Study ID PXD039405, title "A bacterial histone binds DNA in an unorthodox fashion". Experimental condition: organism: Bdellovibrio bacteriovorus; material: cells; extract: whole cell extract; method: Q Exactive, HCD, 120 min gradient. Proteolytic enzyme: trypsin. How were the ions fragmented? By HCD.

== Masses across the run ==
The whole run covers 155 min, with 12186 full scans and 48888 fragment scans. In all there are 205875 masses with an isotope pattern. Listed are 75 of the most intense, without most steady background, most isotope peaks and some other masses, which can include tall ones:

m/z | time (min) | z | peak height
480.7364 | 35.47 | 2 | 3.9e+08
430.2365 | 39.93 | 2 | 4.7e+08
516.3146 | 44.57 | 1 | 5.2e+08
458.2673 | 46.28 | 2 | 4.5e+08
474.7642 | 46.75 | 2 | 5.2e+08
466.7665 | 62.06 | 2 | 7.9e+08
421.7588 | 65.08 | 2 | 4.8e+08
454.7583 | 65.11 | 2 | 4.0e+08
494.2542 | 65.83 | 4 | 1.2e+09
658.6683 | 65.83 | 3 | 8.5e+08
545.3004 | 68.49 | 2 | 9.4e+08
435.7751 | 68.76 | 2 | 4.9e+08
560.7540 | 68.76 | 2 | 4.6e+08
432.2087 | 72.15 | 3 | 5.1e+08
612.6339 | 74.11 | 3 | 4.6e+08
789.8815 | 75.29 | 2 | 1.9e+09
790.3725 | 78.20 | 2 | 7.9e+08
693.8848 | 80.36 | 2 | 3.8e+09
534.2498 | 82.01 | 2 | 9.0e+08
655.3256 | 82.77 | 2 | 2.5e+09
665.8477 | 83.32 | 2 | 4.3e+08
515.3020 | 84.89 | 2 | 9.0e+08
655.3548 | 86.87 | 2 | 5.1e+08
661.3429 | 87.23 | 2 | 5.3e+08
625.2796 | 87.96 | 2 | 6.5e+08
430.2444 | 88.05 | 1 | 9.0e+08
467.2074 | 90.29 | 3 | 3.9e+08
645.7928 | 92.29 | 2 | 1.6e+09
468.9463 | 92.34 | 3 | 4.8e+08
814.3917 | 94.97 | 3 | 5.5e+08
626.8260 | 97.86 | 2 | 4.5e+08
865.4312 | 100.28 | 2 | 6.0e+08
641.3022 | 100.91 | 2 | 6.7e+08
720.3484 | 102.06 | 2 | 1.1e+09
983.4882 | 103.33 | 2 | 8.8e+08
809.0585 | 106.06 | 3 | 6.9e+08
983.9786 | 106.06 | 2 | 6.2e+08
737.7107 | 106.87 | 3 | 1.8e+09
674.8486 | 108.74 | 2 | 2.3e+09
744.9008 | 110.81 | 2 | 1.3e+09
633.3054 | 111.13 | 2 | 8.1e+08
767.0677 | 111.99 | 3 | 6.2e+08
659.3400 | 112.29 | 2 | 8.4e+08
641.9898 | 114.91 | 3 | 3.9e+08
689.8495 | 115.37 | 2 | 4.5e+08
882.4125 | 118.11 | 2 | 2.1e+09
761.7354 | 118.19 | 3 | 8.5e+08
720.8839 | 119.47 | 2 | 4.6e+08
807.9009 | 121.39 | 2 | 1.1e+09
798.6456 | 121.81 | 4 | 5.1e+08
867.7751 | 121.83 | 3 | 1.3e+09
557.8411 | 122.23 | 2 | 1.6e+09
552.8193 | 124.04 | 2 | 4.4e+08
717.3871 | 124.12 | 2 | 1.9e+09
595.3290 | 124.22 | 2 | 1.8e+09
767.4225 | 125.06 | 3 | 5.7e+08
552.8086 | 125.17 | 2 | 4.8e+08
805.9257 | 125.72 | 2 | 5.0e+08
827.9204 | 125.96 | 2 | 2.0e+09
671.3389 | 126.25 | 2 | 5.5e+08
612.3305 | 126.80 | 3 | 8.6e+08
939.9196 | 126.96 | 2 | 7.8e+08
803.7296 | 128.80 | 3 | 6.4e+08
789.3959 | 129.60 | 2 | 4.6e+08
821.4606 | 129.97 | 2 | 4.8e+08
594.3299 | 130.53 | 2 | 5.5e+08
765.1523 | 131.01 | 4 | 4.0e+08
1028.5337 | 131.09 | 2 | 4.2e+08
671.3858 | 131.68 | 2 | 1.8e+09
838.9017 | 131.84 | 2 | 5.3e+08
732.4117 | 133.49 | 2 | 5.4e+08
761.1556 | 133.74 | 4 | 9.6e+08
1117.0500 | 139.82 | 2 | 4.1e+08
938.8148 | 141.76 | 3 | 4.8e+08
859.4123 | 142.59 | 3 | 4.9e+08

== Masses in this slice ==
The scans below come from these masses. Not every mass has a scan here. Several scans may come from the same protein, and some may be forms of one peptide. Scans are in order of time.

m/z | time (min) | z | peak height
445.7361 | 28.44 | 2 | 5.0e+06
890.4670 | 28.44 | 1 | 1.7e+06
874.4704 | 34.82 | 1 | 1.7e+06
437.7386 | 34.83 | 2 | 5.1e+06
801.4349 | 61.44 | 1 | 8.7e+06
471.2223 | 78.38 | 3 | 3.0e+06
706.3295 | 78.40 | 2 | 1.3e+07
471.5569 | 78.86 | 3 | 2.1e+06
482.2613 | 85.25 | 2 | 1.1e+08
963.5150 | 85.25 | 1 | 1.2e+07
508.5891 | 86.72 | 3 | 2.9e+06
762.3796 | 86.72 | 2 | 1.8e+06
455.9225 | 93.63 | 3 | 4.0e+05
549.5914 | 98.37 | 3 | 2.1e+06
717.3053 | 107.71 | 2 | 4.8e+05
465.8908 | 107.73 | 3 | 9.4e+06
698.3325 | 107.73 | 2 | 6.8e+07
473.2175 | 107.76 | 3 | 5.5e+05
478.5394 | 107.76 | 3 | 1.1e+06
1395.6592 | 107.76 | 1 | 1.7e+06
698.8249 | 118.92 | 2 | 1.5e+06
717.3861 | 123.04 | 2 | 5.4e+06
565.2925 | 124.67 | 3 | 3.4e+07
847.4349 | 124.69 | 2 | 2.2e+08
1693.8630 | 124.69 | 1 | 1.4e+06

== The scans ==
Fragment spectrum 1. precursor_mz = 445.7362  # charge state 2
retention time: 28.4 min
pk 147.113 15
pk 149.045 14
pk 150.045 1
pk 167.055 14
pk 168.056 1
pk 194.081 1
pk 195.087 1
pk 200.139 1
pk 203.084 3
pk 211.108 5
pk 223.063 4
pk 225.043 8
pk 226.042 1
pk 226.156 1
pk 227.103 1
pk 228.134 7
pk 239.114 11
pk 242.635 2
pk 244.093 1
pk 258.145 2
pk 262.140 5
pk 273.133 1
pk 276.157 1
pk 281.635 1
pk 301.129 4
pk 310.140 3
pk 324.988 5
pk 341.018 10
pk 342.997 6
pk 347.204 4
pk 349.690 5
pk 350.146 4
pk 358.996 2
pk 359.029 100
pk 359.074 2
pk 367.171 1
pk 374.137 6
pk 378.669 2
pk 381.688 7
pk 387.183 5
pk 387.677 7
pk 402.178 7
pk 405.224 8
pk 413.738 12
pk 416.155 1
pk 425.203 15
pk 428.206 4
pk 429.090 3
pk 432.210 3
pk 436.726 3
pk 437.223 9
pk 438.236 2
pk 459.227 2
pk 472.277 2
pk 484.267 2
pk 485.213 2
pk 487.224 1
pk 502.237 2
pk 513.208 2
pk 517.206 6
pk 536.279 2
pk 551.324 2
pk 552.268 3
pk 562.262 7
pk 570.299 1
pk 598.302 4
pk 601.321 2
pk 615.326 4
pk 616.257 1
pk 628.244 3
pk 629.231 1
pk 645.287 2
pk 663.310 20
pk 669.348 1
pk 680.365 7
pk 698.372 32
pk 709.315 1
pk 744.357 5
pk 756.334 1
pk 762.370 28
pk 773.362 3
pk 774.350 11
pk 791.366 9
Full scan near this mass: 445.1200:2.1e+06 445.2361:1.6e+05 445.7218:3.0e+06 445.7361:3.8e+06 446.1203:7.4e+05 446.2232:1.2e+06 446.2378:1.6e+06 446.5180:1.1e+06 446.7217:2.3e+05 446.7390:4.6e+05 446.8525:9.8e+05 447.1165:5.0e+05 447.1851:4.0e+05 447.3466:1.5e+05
First choice: KPEM(+15.99)IEK
Est. probability: 0.99
Source protein: Elongation factor Ts (tsf, P61331) (or a close relative)
Assigned peaks:
147.113  y1+
276.157  y2+
536.279  y4+
762.370  y6+
381.688  y6++
226.156  b2+
502.237  b4+
615.326  b5+
744.357  b6+
258.145  y2-H2O+
472.277  y4-CH4SO+
601.321  y5-CH4SO+
698.372  y6-CH4SO+
349.690  y6-CH4SO++
438.236  b4-CH4SO+
485.213  b4-NH3+
551.324  b5-CH4SO+
598.302  b5-NH3+
680.365  b6-CH4SO+
413.738  precursor-CH4SO++
436.726  precursor-H2O++
437.223  precursor-NH3++

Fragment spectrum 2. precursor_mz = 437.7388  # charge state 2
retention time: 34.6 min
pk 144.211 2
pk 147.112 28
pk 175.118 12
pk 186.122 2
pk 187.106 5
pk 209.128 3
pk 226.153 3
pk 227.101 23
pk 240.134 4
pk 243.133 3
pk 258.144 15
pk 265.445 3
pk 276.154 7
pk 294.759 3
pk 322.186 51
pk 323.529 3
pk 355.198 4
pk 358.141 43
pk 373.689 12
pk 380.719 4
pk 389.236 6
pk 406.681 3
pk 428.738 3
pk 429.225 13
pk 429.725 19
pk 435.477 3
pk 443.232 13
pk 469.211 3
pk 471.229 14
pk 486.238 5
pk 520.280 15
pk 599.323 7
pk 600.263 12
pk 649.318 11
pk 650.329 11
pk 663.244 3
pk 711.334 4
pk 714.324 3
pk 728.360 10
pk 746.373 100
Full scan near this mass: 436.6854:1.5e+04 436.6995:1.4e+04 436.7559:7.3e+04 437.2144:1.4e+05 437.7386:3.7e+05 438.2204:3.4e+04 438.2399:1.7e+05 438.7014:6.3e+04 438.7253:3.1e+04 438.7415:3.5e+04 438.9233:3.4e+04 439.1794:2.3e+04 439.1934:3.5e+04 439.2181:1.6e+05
Against scan 1, the neutral mass is about 15.99 Da lighter. Recurring here: scan 1's b2+, y1+ and y2+. Shifted by that mass: scan 1's b4+ to 486.238, b5+ to 599.323, b6+ to 728.360, y4+ to 520.280, y6+ to 746.373.
First choice: KPEMIEK
Est. probability: 0.99
Source protein: Elongation factor Ts (tsf, P61331) (or a close relative)
Assigned peaks:
147.112  y1+
276.154  y2+
389.236  y3+
520.280  y4+
649.318  y5+
746.373  y6+
373.689  y6++
226.153  b2+
355.198  b3+
486.238  b4+
599.323  b5+
728.360  b6+
258.144  y2-H2O+
209.128  b2-NH3+
469.211  b4-NH3+
711.334  b6-NH3+
428.738  precursor-H2O++
429.225  precursor-NH3++
227.101  int PE
243.133  int IE
358.141  int PEM
600.263  int PEMIE

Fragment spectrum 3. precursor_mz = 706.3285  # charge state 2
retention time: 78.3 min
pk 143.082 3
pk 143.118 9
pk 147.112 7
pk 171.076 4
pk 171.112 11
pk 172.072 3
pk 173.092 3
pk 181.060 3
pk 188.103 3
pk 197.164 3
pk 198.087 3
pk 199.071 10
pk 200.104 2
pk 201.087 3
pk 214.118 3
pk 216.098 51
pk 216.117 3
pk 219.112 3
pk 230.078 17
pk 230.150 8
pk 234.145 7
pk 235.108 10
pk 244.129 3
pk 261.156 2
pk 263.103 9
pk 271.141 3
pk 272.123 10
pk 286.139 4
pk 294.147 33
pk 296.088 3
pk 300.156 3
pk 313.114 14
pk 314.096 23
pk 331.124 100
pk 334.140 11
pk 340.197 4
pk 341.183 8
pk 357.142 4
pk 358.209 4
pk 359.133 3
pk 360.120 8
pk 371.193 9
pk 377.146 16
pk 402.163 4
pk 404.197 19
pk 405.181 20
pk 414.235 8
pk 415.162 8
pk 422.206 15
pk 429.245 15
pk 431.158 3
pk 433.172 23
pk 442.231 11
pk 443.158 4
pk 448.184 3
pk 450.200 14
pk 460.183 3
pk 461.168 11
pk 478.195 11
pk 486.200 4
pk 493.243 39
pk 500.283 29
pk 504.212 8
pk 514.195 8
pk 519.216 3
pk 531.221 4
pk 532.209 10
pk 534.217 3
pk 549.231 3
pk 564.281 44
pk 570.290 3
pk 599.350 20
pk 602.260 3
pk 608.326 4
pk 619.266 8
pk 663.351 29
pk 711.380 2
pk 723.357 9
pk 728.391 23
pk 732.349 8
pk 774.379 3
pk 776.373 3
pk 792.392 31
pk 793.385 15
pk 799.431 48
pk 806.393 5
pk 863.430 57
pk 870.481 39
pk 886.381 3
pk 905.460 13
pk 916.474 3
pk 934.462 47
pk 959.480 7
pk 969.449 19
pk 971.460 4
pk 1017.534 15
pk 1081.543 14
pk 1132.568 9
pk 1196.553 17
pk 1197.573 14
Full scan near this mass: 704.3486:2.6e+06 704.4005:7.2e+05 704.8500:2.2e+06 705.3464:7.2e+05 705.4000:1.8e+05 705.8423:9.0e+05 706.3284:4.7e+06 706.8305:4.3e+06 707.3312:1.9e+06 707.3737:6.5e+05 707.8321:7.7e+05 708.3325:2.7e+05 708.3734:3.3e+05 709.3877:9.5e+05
First choice: TNDFAAEVAAQM(+15.99)K
Est. probability: 0.99
Source protein: Elongation factor Ts (tsf, P61331)
Assigned peaks:
147.112  y1+
294.147  y2+
422.206  y3+
493.243  y4+
564.281  y5+
663.351  y6+
792.392  y7+
863.430  y8+
934.462  y9+
1081.543  y10+
1196.553  y11+
216.098  b2+
331.124  b3+
478.195  b4+
549.231  b5+
230.150  y2-CH4SO+
358.209  y3-CH4SO+
404.197  y3-H2O+
405.181  y3-NH3+
429.245  y4-CH4SO+
500.283  y5-CH4SO+
599.350  y6-CH4SO+
728.391  y7-CH4SO+
774.379  y7-H2O+
799.431  y8-CH4SO+
1017.534  y10-CH4SO+
1132.568  y11-CH4SO+
198.087  b2-H2O+
199.071  b2-NH3+
313.114  b3-H2O+
314.096  b3-NH3+
460.183  b4-H2O+
461.168  b4-NH3+
531.221  b5-H2O+
532.209  b5-NH3+
602.260  b6-H2O+
188.103  a2+
450.200  a4+
143.082  int AA
173.092  int AE-CO
200.104  int AQ
201.087  int AE
219.112  int FA
230.078  int ND
235.108  int DF-CO
263.103  int DF
271.141  int AAQ
272.123  int AAE
300.156  int AEV
334.140  int DFA
371.193  int AAEV
377.146  int NDF
448.184  int NDFA
Further peaks fit a co-eluting peptide: GLDGVVM(+15.99)DTSSVSK, 2+, precursor 705.84. Ions: b2+ 171.112, y2+ 234.145, b3+ 286.139, b5+ 442.231, y6+ 608.326, y9+ 969.449

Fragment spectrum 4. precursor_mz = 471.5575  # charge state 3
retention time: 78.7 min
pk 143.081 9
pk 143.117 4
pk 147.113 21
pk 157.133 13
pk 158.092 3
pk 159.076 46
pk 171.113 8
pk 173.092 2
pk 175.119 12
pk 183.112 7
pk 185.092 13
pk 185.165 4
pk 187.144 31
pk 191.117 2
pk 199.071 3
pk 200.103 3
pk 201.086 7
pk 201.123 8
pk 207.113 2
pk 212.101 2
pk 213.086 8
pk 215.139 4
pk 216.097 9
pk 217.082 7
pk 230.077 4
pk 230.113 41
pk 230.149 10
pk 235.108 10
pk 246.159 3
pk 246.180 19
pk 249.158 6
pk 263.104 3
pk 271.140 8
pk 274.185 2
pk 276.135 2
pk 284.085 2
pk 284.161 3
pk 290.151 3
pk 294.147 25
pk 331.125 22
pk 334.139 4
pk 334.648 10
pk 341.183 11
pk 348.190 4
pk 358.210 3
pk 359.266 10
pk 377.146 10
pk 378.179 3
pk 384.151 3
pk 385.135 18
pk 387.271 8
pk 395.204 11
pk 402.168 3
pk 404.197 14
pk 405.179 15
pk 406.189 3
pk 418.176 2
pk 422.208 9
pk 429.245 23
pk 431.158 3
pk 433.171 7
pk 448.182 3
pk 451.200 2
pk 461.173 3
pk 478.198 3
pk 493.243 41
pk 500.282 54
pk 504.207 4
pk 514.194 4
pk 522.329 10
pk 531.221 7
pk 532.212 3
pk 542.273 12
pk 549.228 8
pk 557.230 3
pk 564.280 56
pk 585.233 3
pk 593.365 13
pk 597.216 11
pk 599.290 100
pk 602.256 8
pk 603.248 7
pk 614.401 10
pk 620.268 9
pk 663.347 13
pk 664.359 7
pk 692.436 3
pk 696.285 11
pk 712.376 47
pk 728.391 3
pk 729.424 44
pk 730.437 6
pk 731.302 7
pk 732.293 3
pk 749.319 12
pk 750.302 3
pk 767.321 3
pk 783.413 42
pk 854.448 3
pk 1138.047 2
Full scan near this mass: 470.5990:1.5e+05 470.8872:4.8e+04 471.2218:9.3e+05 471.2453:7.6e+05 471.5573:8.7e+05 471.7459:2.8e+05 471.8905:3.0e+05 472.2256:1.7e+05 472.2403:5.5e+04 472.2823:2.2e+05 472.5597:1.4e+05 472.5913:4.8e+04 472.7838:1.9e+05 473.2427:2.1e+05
First choice: TNDFAAEVAAQM(+15.99)K at M+1
Est. probability: 0.99
Source protein: Elongation factor Ts (tsf, P61331)
Assigned peaks:
147.113  y1+
294.147  y2+
422.208  y3+
493.243  y4+
564.280  y5+
663.347  y6+
216.097  b2+
331.125  b3+
478.198  b4+
549.228  b5+
620.268  b6+
749.319  b7+
230.149  y2-CH4SO+
276.135  y2-H2O+
358.210  y3-CH4SO+
404.197  y3-H2O+
405.179  y3-NH3+
429.245  y4-CH4SO+
500.282  y5-CH4SO+
728.391  y7-CH4SO+
199.071  b2-NH3+
461.173  b4-NH3+
531.221  b5-H2O+
602.256  b6-H2O+
603.248  b6-NH3+
731.302  b7-H2O+
732.293  b7-NH3+
271.140  int AAQ
290.151  int FAA
334.139  int DFA
377.146  int NDF
418.176  int AAQM(+15.99)
448.182  int NDFA

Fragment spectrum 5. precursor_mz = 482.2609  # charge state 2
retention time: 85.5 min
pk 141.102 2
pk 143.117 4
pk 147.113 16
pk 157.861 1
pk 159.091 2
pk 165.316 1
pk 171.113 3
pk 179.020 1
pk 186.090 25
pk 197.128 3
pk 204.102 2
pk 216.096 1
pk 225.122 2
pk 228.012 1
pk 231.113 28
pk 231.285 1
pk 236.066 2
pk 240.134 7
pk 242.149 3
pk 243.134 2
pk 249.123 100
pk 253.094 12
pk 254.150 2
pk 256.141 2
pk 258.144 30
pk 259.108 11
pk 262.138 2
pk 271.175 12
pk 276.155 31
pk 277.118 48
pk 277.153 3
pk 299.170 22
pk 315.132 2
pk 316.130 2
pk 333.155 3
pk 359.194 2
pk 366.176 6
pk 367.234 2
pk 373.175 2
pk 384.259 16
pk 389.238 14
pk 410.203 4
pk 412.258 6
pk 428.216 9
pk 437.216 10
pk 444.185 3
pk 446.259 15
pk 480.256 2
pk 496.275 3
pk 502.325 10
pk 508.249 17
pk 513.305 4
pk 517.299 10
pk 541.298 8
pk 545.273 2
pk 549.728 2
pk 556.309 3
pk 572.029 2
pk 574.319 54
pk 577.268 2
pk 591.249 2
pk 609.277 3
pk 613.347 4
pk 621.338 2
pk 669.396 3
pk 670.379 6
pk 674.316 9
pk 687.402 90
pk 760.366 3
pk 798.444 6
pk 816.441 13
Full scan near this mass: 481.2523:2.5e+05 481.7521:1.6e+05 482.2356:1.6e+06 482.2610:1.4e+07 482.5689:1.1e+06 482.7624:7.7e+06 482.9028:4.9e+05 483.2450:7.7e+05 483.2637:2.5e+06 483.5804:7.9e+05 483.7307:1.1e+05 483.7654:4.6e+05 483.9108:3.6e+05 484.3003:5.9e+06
First choice: FELGAGIEK
Est. probability: 0.99
Source protein: Elongation factor Ts (tsf, P61331)
Assigned peaks:
147.113  y1+
276.155  y2+
389.238  y3+
446.259  y4+
517.299  y5+
574.319  y6+
687.402  y7+
816.441  y8+
277.118  b2+
258.144  y2-H2O+
556.309  y6-H2O+
669.396  y7-H2O+
670.379  y7-NH3+
259.108  b2-H2O+
249.123  a2+
143.117  int LG-CO
171.113  int LG
225.122  int EL-H2O
242.149  int LGA
243.134  int EL
299.170  int LGAG
Further peaks fit a co-eluting peptide: DHLAALSQWM(+15.99)EK, 3+, precursor 482.23. Ions: b2+ 253.094, b3+ 366.176, b4+ 437.216, b5+ 508.249, b6+ 621.338

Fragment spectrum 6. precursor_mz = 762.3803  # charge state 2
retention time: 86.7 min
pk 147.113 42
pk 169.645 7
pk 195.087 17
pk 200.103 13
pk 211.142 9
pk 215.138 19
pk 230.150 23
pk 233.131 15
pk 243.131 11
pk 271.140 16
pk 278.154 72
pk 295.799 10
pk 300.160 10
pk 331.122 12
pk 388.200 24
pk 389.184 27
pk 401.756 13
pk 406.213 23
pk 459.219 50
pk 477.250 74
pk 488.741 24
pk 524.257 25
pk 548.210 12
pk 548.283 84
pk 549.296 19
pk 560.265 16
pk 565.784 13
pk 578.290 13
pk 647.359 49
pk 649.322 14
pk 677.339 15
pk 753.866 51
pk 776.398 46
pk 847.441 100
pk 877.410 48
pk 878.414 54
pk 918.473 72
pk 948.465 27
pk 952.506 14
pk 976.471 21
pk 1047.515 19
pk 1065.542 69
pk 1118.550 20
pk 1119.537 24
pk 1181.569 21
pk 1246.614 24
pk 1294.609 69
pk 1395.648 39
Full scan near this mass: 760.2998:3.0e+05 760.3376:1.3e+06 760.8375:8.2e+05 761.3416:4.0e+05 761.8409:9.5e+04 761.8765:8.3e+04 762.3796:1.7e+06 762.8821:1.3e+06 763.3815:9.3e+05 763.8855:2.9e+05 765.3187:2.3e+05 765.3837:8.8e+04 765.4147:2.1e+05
First choice: KTNDFAAEVAAQMK
Est. probability: 0.99
Source protein: Elongation factor Ts (tsf, P61331)
Assigned peaks:
147.113  y1+
278.154  y2+
406.213  y3+
477.250  y4+
548.283  y5+
647.359  y6+
776.398  y7+
847.441  y8+
918.473  y9+
1065.542  y10+
1294.609  y12+
1395.648  y13+
230.150  b2+
459.219  b4+
877.410  b8+
976.471  b9+
488.741  b9++
1047.515  b10+
524.257  b10++
1118.550  b11+
1246.614  b12+
388.200  y3-H2O+
389.184  y3-NH3+
753.866  precursor-NH3++
200.103  int AQ
271.140  int AAQ
878.414  b8+ isotope

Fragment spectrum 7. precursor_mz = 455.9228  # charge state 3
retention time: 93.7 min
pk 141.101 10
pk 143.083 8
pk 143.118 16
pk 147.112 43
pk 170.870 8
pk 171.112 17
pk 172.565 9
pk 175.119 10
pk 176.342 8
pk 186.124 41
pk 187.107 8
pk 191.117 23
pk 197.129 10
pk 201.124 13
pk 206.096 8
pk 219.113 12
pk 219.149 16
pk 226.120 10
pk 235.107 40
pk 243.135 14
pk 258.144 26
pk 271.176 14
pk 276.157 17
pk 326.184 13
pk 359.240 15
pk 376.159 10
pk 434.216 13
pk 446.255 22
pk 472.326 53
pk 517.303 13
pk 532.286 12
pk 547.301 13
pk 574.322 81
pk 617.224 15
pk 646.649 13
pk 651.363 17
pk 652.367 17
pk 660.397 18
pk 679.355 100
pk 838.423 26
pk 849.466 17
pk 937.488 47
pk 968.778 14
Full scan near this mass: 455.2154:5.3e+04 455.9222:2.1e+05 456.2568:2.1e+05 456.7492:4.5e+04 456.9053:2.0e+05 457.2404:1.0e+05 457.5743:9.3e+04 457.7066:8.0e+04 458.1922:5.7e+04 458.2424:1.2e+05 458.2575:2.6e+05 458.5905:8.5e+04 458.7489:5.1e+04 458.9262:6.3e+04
Compared with scan 5, this peptide measures about 402.24 Da heavier. Recurring here: scan 5's y1+, y2+, y4+, y5+ and y6+. Shifted by that mass: scan 5's b2+ to 679.355 (b5+ here).
First choice: FVRFELGAGIEK
Est. probability: 0.99
Source protein: Elongation factor Ts (tsf, P61331)
Assigned peaks:
147.112  y1+
276.157  y2+
446.255  y4+
517.303  y5+
574.322  y6+
679.355  b5+
849.466  b7+
258.144  y2-H2O+
219.149  a2+
651.363  a5+
532.286  int VRFE

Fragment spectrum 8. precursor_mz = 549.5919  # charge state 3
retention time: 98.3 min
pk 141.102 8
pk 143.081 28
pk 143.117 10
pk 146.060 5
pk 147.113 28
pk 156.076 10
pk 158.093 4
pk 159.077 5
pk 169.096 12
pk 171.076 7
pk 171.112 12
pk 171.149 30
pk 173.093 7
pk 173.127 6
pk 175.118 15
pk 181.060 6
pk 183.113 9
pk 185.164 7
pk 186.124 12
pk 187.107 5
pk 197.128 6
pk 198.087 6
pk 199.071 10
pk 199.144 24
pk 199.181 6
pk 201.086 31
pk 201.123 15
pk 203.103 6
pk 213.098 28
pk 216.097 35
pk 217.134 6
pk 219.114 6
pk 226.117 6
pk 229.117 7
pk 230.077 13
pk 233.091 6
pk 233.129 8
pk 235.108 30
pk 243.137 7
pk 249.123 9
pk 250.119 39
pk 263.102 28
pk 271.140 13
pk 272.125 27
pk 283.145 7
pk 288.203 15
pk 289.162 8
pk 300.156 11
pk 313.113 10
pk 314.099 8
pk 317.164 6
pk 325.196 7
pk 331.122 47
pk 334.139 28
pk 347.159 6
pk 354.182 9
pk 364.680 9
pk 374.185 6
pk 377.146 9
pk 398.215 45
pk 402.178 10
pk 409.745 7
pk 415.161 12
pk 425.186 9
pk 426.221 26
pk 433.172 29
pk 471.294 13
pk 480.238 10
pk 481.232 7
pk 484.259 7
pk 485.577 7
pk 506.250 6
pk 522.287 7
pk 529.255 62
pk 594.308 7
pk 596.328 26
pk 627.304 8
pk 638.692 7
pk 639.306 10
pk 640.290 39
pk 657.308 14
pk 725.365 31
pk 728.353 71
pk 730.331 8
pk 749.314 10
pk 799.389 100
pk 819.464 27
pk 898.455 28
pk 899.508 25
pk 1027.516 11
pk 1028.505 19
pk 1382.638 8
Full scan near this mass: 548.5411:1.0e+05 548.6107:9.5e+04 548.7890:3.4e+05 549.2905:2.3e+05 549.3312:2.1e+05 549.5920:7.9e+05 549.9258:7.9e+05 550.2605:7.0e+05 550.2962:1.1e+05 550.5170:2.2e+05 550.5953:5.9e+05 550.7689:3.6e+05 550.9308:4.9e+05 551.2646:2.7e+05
Against scan 3, the neutral mass is about 235.11 Da heavier. The peaks in common include that scan's b2+ and b3+. Moved by the same mass: scan 3's y2+ to 529.255 (y4+ here), y3+ to 657.308 (y5+ here), y4+ to 728.353 (y6+ here), y5+ to 799.389 (y7+ here), y6+ to 898.455 (y8+ here).
First choice: TNDFAAEVAAQMK(+57.02)GH
Est. probability: 0.75
Other contenders: something unlisted 0.25
Source protein: Elongation factor Ts (tsf, P61331), if the peptide is right
Assigned peaks:
156.076  y1+
213.098  y2+
398.215  y3+
529.255  y4+
657.308  y5+
728.353  y6+
364.680  y6++
799.389  y7+
898.455  y8+
1027.516  y9+
216.097  b2+
331.122  b3+
749.314  b7+
640.290  y5-NH3+
198.087  b2-H2O+
199.071  b2-NH3+
313.113  b3-H2O+
314.099  b3-NH3+
271.140  int AAQ
272.125  int AAE
300.156  int AEV
334.139  int DFA
374.185  int MK(+57.02)G
377.146  int NDF
402.178  int AAQM

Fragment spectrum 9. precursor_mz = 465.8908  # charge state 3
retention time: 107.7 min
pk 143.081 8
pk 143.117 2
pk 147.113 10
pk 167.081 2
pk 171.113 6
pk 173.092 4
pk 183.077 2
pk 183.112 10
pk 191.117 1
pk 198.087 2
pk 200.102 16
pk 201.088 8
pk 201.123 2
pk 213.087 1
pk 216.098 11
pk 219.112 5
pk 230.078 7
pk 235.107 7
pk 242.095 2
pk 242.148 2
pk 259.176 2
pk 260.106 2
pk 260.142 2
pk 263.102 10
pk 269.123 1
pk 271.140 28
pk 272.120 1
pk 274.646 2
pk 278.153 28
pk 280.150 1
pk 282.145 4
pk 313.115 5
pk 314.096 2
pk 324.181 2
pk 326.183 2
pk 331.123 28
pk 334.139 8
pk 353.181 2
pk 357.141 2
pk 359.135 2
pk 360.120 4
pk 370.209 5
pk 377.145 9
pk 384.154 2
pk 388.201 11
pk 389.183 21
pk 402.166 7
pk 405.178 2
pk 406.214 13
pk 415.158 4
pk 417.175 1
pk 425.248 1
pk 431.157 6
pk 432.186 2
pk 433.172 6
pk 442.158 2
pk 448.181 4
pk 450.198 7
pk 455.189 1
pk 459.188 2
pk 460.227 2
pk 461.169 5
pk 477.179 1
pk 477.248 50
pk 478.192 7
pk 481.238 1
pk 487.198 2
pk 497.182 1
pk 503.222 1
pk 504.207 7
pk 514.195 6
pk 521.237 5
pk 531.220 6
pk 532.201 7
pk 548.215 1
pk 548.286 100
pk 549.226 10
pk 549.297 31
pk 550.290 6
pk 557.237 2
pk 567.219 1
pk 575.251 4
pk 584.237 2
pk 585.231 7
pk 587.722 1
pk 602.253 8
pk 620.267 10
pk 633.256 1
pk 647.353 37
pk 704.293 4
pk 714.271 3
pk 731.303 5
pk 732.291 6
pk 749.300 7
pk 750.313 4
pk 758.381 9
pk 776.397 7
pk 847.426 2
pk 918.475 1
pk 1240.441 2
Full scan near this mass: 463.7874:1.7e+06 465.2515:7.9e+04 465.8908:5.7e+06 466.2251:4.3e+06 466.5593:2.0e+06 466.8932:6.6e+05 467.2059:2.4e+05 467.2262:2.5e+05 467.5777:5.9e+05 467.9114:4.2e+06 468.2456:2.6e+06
Relative to scan 3, the neutral mass is about 15.99 Da lighter. The peaks in common include that scan's b2+, b3+, b4+, b5+ and y1+. Shifted by that mass: scan 3's y2+ to 278.153, y3+ to 406.214, y4+ to 477.248, y5+ to 548.286, y6+ to 647.353.
First choice: TNDFAAEVAAQMK
Est. probability: 0.99
Source protein: Elongation factor Ts (tsf, P61331)
Assigned peaks:
147.113  y1+
278.153  y2+
406.214  y3+
477.248  y4+
548.286  y5+
274.646  y5++
647.353  y6+
324.181  y6++
776.397  y7+
847.426  y8+
918.475  y9+
216.098  b2+
331.123  b3+
478.192  b4+
549.226  b5+
620.267  b6+
260.142  y2-H2O+
388.201  y3-H2O+
389.183  y3-NH3+
758.381  y7-H2O+
198.087  b2-H2O+
313.115  b3-H2O+
314.096  b3-NH3+
461.169  b4-NH3+
531.220  b5-H2O+
532.201  b5-NH3+
602.253  b6-H2O+
731.303  b7-H2O+
450.198  a4+
521.237  a5+
143.081  int AA
143.117  int VA-CO
171.113  int VA
173.092  int AE-CO
183.077  int AE-H2O
191.117  int FA-CO
200.102  int AQ
201.088  int AE
219.112  int FA
230.078  int ND
235.107  int DF-CO
242.148  int VAA
260.106  int QM
263.102  int DF
271.140  int AAQ
334.139  int DFA
370.209  int VAAQ
377.145  int NDF
405.178  int DFAA
448.181  int NDFA

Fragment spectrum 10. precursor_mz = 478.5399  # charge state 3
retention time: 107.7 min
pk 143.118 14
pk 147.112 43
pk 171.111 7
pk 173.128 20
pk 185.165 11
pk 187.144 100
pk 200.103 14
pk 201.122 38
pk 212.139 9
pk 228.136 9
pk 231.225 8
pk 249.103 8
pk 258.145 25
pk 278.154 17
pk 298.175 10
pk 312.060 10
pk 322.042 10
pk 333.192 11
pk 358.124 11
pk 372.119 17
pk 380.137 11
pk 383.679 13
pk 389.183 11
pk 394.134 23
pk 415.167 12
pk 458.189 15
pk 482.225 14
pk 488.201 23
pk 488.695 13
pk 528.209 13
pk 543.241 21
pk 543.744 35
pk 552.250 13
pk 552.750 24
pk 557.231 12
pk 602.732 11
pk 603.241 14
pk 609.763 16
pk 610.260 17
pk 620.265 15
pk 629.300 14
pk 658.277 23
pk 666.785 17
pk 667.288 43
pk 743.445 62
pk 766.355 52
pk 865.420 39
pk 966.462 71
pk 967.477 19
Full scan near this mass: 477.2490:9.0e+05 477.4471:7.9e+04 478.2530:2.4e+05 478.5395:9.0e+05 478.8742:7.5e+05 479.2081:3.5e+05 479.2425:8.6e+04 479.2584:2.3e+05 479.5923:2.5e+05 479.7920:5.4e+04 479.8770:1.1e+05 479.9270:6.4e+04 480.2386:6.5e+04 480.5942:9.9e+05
Relative to scan 9, the neutral mass is about 37.95 Da heavier. Recurring here: that scan's b6+, y1+ and y2+.
First choice: TNDFAAEVAAQMK and a calcium ion in place of two protons (+37.947 Da), position not fixed by the fragments
Est. probability: 0.90
Source protein: Elongation factor Ts (tsf, P61331)
Assigned peaks:
147.112  y1+
278.154  y2+
552.250  y10++
609.763  y11++
666.785  y12++
620.265  b6+
389.183  y3-NH3+
543.241  y10-H2O++
543.744  y10-NH3++
658.277  y12-NH3++
603.241  b6-NH3+
610.260  y11++ isotope

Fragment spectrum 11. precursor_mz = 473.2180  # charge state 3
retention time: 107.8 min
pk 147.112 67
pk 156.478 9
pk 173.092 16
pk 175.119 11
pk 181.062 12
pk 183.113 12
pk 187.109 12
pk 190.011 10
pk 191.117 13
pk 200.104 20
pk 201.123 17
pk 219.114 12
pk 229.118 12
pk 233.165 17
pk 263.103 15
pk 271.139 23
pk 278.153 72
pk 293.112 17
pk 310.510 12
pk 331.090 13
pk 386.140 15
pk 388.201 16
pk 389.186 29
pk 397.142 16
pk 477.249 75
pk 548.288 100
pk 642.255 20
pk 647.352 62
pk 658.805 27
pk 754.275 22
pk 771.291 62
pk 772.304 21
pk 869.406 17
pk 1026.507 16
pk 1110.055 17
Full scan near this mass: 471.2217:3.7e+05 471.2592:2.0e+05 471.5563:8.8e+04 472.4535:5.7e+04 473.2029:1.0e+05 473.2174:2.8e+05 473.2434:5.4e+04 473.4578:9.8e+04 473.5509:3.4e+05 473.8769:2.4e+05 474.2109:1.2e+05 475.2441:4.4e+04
Against scan 9, this peptide measures about 21.98 Da heavier. The peaks in common include scan 9's y1+, y2+, y4+, y5+ and y6+. Moved by the same mass: that scan's y8+ to 869.406.
First choice: TNDFAAEVAAQMK + a sodium ion in place of a proton (+21.982 Da) (site open)
Est. probability: 0.90
Source protein: Elongation factor Ts (tsf, P61331)
Assigned peaks:
147.112  y1+
278.153  y2+
477.249  y4+
548.288  y5+
647.352  y6+
869.406  y8+
658.805  y12++
771.291  b7+
388.201  y3-H2O+
389.186  y3-NH3+
754.275  b7-NH3+
191.117  int FA-CO
200.104  int AQ
219.114  int FA
263.103  int DF
271.139  int AAQ

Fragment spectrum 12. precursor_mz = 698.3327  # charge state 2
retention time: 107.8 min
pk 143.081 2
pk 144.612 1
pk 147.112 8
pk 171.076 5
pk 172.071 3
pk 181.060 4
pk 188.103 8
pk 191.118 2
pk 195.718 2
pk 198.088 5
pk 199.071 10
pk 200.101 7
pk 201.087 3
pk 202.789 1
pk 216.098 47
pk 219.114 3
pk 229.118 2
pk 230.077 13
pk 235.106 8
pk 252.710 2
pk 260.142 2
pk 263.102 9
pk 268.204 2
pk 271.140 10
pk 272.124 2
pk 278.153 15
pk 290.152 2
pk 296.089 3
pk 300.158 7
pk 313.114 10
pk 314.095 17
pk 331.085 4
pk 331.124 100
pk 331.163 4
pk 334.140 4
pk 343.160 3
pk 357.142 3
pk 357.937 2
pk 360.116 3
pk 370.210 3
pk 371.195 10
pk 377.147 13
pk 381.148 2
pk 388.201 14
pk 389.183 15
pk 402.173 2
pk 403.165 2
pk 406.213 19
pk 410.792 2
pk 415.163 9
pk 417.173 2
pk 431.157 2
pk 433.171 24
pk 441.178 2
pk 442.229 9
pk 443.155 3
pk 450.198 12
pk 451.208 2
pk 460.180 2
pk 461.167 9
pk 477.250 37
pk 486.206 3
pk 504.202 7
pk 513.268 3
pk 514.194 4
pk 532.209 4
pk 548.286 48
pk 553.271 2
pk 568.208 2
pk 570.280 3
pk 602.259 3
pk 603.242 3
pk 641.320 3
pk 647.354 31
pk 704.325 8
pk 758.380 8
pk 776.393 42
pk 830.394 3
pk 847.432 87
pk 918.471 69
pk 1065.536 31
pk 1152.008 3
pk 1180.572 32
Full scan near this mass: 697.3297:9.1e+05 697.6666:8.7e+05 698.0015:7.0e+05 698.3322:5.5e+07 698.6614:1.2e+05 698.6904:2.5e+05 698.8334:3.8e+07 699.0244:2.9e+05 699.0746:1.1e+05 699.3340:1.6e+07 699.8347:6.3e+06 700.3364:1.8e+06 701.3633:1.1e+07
The same neutral mass as scan 9, in a different charge state and at about the same time. The peaks in common include that scan's y2+, y3+, y4+, y5+, y6+, y7+, y8+ and y9+.
First choice: TNDFAAEVAAQMK
Est. probability: 0.98
Source protein: Elongation factor Ts (tsf, P61331)
Assigned peaks:
147.112  y1+
278.153  y2+
406.213  y3+
477.250  y4+
548.286  y5+
647.354  y6+
776.393  y7+
847.432  y8+
918.471  y9+
1065.536  y10+
1180.572  y11+
216.098  b2+
331.124  b3+
260.142  y2-H2O+
388.201  y3-H2O+
389.183  y3-NH3+
758.380  y7-H2O+
198.088  b2-H2O+
199.071  b2-NH3+
313.114  b3-H2O+
314.095  b3-NH3+
460.180  b4-H2O+
461.167  b4-NH3+
532.209  b5-NH3+
602.259  b6-H2O+
603.242  b6-NH3+
188.103  a2+
143.081  int AA
191.118  int FA-CO
200.101  int AQ
201.087  int AE
219.114  int FA
229.118  int EV
230.077  int ND
235.106  int DF-CO
263.102  int DF
271.140  int AAQ
272.124  int AAE
290.152  int FAA
300.158  int AEV
334.140  int DFA
370.210  int VAAQ
371.195  int AAEV
377.147  int NDF

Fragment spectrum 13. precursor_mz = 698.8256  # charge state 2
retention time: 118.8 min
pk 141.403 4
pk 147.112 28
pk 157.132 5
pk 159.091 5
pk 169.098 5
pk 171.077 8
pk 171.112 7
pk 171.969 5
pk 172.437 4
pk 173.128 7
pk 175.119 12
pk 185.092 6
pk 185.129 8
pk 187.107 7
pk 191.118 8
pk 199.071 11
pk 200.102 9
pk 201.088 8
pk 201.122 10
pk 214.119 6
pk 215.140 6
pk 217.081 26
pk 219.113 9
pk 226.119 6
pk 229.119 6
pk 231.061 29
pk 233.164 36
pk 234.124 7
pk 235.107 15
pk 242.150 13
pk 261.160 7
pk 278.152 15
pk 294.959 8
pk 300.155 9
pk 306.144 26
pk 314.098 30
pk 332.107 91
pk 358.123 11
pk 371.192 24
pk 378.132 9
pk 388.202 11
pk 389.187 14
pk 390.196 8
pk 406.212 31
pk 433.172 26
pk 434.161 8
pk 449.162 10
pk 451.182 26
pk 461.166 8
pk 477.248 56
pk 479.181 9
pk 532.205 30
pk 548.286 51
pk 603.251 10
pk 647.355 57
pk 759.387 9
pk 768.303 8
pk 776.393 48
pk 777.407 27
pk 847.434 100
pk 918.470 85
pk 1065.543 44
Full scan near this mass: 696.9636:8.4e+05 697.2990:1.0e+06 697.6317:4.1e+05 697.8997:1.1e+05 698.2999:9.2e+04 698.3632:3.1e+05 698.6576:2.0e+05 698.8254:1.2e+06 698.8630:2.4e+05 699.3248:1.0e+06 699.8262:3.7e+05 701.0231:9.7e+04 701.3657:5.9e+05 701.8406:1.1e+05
Against scan 12, the neutral mass is about 0.99 Da heavier. Shared peaks include scan 12's y3+, y4+, y5+, y6+, y7+, y8+, y9+ and y10+. Shifted by that mass: scan 12's b2+ to 217.081, b3+ to 332.107.
First choice: TN(+0.98)DFAAEVAAQMK
Est. probability: 0.98
Source protein: Elongation factor Ts (tsf, P61331)
Assigned peaks:
147.112  y1+
278.152  y2+
406.212  y3+
477.248  y4+
548.286  y5+
647.355  y6+
776.393  y7+
847.434  y8+
918.470  y9+
1065.543  y10+
217.081  b2+
332.107  b3+
479.181  b4+
388.202  y3-H2O+
389.187  y3-NH3+
199.071  b2-H2O+
314.098  b3-H2O+
461.166  b4-H2O+
532.205  b5-H2O+
603.251  b6-H2O+
451.182  a4+
171.112  int VA
191.118  int FA-CO
200.102  int AQ
201.088  int AE
201.122  int EV-CO
219.113  int FA
229.119  int EV
231.061  int N(+0.98)D
242.150  int VAA
300.155  int AEV
371.192  int AAEV
378.132  int N(+0.98)DF

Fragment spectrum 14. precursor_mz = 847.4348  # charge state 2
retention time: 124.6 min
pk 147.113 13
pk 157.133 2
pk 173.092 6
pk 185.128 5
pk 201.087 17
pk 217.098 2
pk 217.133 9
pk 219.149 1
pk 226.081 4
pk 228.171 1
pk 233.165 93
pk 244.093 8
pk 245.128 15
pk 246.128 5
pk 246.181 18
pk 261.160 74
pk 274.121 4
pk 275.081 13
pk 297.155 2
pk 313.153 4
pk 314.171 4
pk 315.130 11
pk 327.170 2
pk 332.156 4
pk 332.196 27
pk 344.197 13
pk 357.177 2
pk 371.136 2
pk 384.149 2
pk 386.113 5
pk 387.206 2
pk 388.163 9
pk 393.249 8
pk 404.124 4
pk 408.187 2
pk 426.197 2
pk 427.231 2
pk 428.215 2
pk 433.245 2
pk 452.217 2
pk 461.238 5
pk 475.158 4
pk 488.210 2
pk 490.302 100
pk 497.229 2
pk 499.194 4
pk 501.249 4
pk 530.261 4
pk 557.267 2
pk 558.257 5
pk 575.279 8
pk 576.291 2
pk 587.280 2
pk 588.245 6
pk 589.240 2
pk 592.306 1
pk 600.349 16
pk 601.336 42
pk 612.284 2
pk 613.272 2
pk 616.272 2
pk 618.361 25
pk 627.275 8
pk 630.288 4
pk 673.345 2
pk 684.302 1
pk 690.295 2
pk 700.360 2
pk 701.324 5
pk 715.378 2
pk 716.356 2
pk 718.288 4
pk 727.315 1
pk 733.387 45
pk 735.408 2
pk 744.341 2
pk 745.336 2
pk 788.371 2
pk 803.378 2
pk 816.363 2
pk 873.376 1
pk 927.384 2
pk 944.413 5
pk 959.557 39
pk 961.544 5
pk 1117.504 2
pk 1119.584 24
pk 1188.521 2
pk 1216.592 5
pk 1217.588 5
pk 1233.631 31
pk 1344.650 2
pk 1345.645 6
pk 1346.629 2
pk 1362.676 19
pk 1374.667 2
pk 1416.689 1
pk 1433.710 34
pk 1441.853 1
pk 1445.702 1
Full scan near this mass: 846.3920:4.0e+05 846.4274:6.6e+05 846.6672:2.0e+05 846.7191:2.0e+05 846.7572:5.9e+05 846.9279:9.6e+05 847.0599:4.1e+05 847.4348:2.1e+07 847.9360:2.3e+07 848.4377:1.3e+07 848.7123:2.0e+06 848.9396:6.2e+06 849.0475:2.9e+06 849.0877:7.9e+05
First choice: FLAENC(+57.02)LLDQPFVK
Est. probability: 0.99
Source protein: Elongation factor Ts (tsf, P61331)
Assigned peaks:
147.113  y1+
246.181  y2+
393.249  y3+
490.302  y4+
618.361  y5+
733.387  y6+
959.557  y8+
1119.584  y9+
1233.631  y10+
1362.676  y11+
1433.710  y12+
261.160  b2+
332.196  b3+
461.238  b4+
575.279  b5+
228.171  y2-H2O+
601.336  y5-NH3+
715.378  y6-H2O+
716.356  y6-NH3+
1216.592  y10-NH3+
1344.650  y11-H2O+
1345.645  y11-NH3+
1416.689  y12-NH3+
557.267  b5-H2O+
558.257  b5-NH3+
718.288  b6-NH3+
233.165  a2+
433.245  a4+
157.133  int LA-CO
173.092  int AE-CO
185.128  int LA
201.087  int AE
217.133  int PF-CO
226.081  int EN-H2O
244.093  int EN
245.128  int PF
246.128  int C(+57.02)L-CO
274.121  int C(+57.02)L
275.081  int NC(+57.02)
314.171  int LAE
315.130  int AEN
344.197  int PFV
357.177  int LDQ
386.113  int ENC(+57.02)-H2O
387.206  int C(+57.02)LL
388.163  int NC(+57.02)L
404.124  int ENC(+57.02)
428.215  int LAEN
475.158  int AENC(+57.02)
488.210  int DQPF
501.249  int NC(+57.02)LL
1217.588  y10-NH3+ isotope

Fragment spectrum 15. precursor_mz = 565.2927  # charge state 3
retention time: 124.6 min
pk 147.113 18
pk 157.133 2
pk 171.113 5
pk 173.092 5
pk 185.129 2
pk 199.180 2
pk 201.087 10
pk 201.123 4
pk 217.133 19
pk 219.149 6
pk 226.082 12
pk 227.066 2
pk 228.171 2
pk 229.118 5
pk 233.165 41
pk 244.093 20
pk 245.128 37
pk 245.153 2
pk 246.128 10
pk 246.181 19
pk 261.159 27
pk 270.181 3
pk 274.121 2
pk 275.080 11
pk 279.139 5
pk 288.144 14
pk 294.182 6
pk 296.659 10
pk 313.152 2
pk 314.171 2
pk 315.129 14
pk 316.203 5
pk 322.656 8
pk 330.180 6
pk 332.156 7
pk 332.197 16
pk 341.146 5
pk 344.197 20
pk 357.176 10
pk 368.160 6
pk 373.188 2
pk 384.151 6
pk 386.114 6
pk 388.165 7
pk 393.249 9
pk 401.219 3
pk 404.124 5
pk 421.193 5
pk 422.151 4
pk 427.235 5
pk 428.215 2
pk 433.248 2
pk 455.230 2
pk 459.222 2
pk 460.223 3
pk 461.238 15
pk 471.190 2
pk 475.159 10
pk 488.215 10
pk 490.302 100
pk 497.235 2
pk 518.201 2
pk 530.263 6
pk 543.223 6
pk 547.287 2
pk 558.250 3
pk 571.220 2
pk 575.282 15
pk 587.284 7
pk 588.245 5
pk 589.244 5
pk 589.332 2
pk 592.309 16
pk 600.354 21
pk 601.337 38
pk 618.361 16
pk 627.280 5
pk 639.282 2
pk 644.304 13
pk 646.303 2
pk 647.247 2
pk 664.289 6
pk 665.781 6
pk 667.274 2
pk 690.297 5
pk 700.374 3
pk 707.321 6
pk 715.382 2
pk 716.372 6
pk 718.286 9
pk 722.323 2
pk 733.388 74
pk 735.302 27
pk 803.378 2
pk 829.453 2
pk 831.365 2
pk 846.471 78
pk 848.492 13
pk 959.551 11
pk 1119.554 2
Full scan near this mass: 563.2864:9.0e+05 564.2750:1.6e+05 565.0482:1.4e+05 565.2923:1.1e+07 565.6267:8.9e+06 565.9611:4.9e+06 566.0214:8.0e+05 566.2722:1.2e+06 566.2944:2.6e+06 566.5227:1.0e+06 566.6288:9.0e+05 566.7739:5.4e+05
Same neutral mass as scan 14, in a different charge state and at about the same time. Shared peaks include scan 14's b5+, y1+, y2+, y3+, y4+, y5+, y6+ and y8+.
First choice: FLAENC(+57.02)LLDQPFVK
Est. probability: 0.99
Source protein: Elongation factor Ts (tsf, P61331)
Assigned peaks:
147.113  y1+
246.181  y2+
393.249  y3+
490.302  y4+
618.361  y5+
733.388  y6+
846.471  y7+
959.551  y8+
261.159  b2+
332.197  b3+
461.238  b4+
575.282  b5+
228.171  y2-H2O+
601.337  y5-NH3+
715.382  y6-H2O+
829.453  y7-NH3+
558.250  b5-NH3+
718.286  b6-NH3+
831.365  b7-NH3+
233.165  a2+
547.287  a5+
157.133  int LA-CO
173.092  int AE-CO
185.129  int LA
201.087  int AE
201.123  int LD-CO
217.133  int PF-CO
226.082  int EN-H2O
229.118  int LD
244.093  int EN
245.128  int PF
246.128  int C(+57.02)L-CO
274.121  int C(+57.02)L
275.080  int NC(+57.02)
314.171  int LAE
315.129  int AEN
341.146  int DQP
344.197  int PFV
357.176  int LDQ
373.188  int QPF
386.114  int ENC(+57.02)-H2O
388.165  int NC(+57.02)L
404.124  int ENC(+57.02)
428.215  int LAEN
475.159  int AENC(+57.02)
488.215  int DQPF

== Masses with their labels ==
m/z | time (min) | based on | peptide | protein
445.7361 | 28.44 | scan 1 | KPEM(+15.99)IEK | tsf (or a close relative)
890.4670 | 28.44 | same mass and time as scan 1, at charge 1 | KPEM(+15.99)IEK | tsf (or a close relative)
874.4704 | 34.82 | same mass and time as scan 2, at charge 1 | KPEMIEK | tsf (or a close relative)
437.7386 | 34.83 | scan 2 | KPEMIEK | tsf (or a close relative)
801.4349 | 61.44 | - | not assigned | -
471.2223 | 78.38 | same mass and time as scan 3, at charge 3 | TNDFAAEVAAQM(+15.99)K | tsf
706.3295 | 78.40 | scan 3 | TNDFAAEVAAQM(+15.99)K | tsf
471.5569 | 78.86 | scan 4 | TNDFAAEVAAQM(+15.99)K at M+1 | tsf
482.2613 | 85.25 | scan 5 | FELGAGIEK | tsf
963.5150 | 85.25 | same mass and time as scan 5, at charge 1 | FELGAGIEK | tsf
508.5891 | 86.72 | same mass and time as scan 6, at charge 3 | KTNDFAAEVAAQMK | tsf
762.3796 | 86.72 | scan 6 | KTNDFAAEVAAQMK | tsf
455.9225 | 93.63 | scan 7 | FVRFELGAGIEK | tsf
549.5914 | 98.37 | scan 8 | TNDFAAEVAAQMK(+57.02)GH (uncertain) | tsf, if the peptide is right
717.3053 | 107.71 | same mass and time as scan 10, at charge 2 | TNDFAAEVAAQMK + a calcium ion in place of two protons (+37.947 Da) (site open) | tsf
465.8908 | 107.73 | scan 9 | TNDFAAEVAAQMK | tsf
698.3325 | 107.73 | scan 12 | TNDFAAEVAAQMK | tsf
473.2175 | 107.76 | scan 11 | TNDFAAEVAAQMK with a sodium ion in place of a proton (+21.982 Da); the site is not settled | tsf
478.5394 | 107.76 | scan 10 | TNDFAAEVAAQMK, carrying a calcium ion in place of two protons (+37.947 Da) at an undetermined site | tsf
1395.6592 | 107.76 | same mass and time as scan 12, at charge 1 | TNDFAAEVAAQMK | tsf
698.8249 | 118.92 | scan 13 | TN(+0.98)DFAAEVAAQMK | tsf
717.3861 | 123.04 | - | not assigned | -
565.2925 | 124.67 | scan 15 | FLAENC(+57.02)LLDQPFVK | tsf
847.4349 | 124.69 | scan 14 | FLAENC(+57.02)LLDQPFVK | tsf
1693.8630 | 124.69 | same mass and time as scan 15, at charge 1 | FLAENC(+57.02)LLDQPFVK | tsf

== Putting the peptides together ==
- Scans 1, 2, 3, 4, 5, 6, 7, 9, 10, 11, 12, 13, 14 and 15: 6 peptides of Elongation factor Ts (tsf, P61331). These scans cover residues 227-233, 242-255 and 281-306 of its 308 residues. 1 of the peptides could also come from a close relative. Scan 8 may belong here too.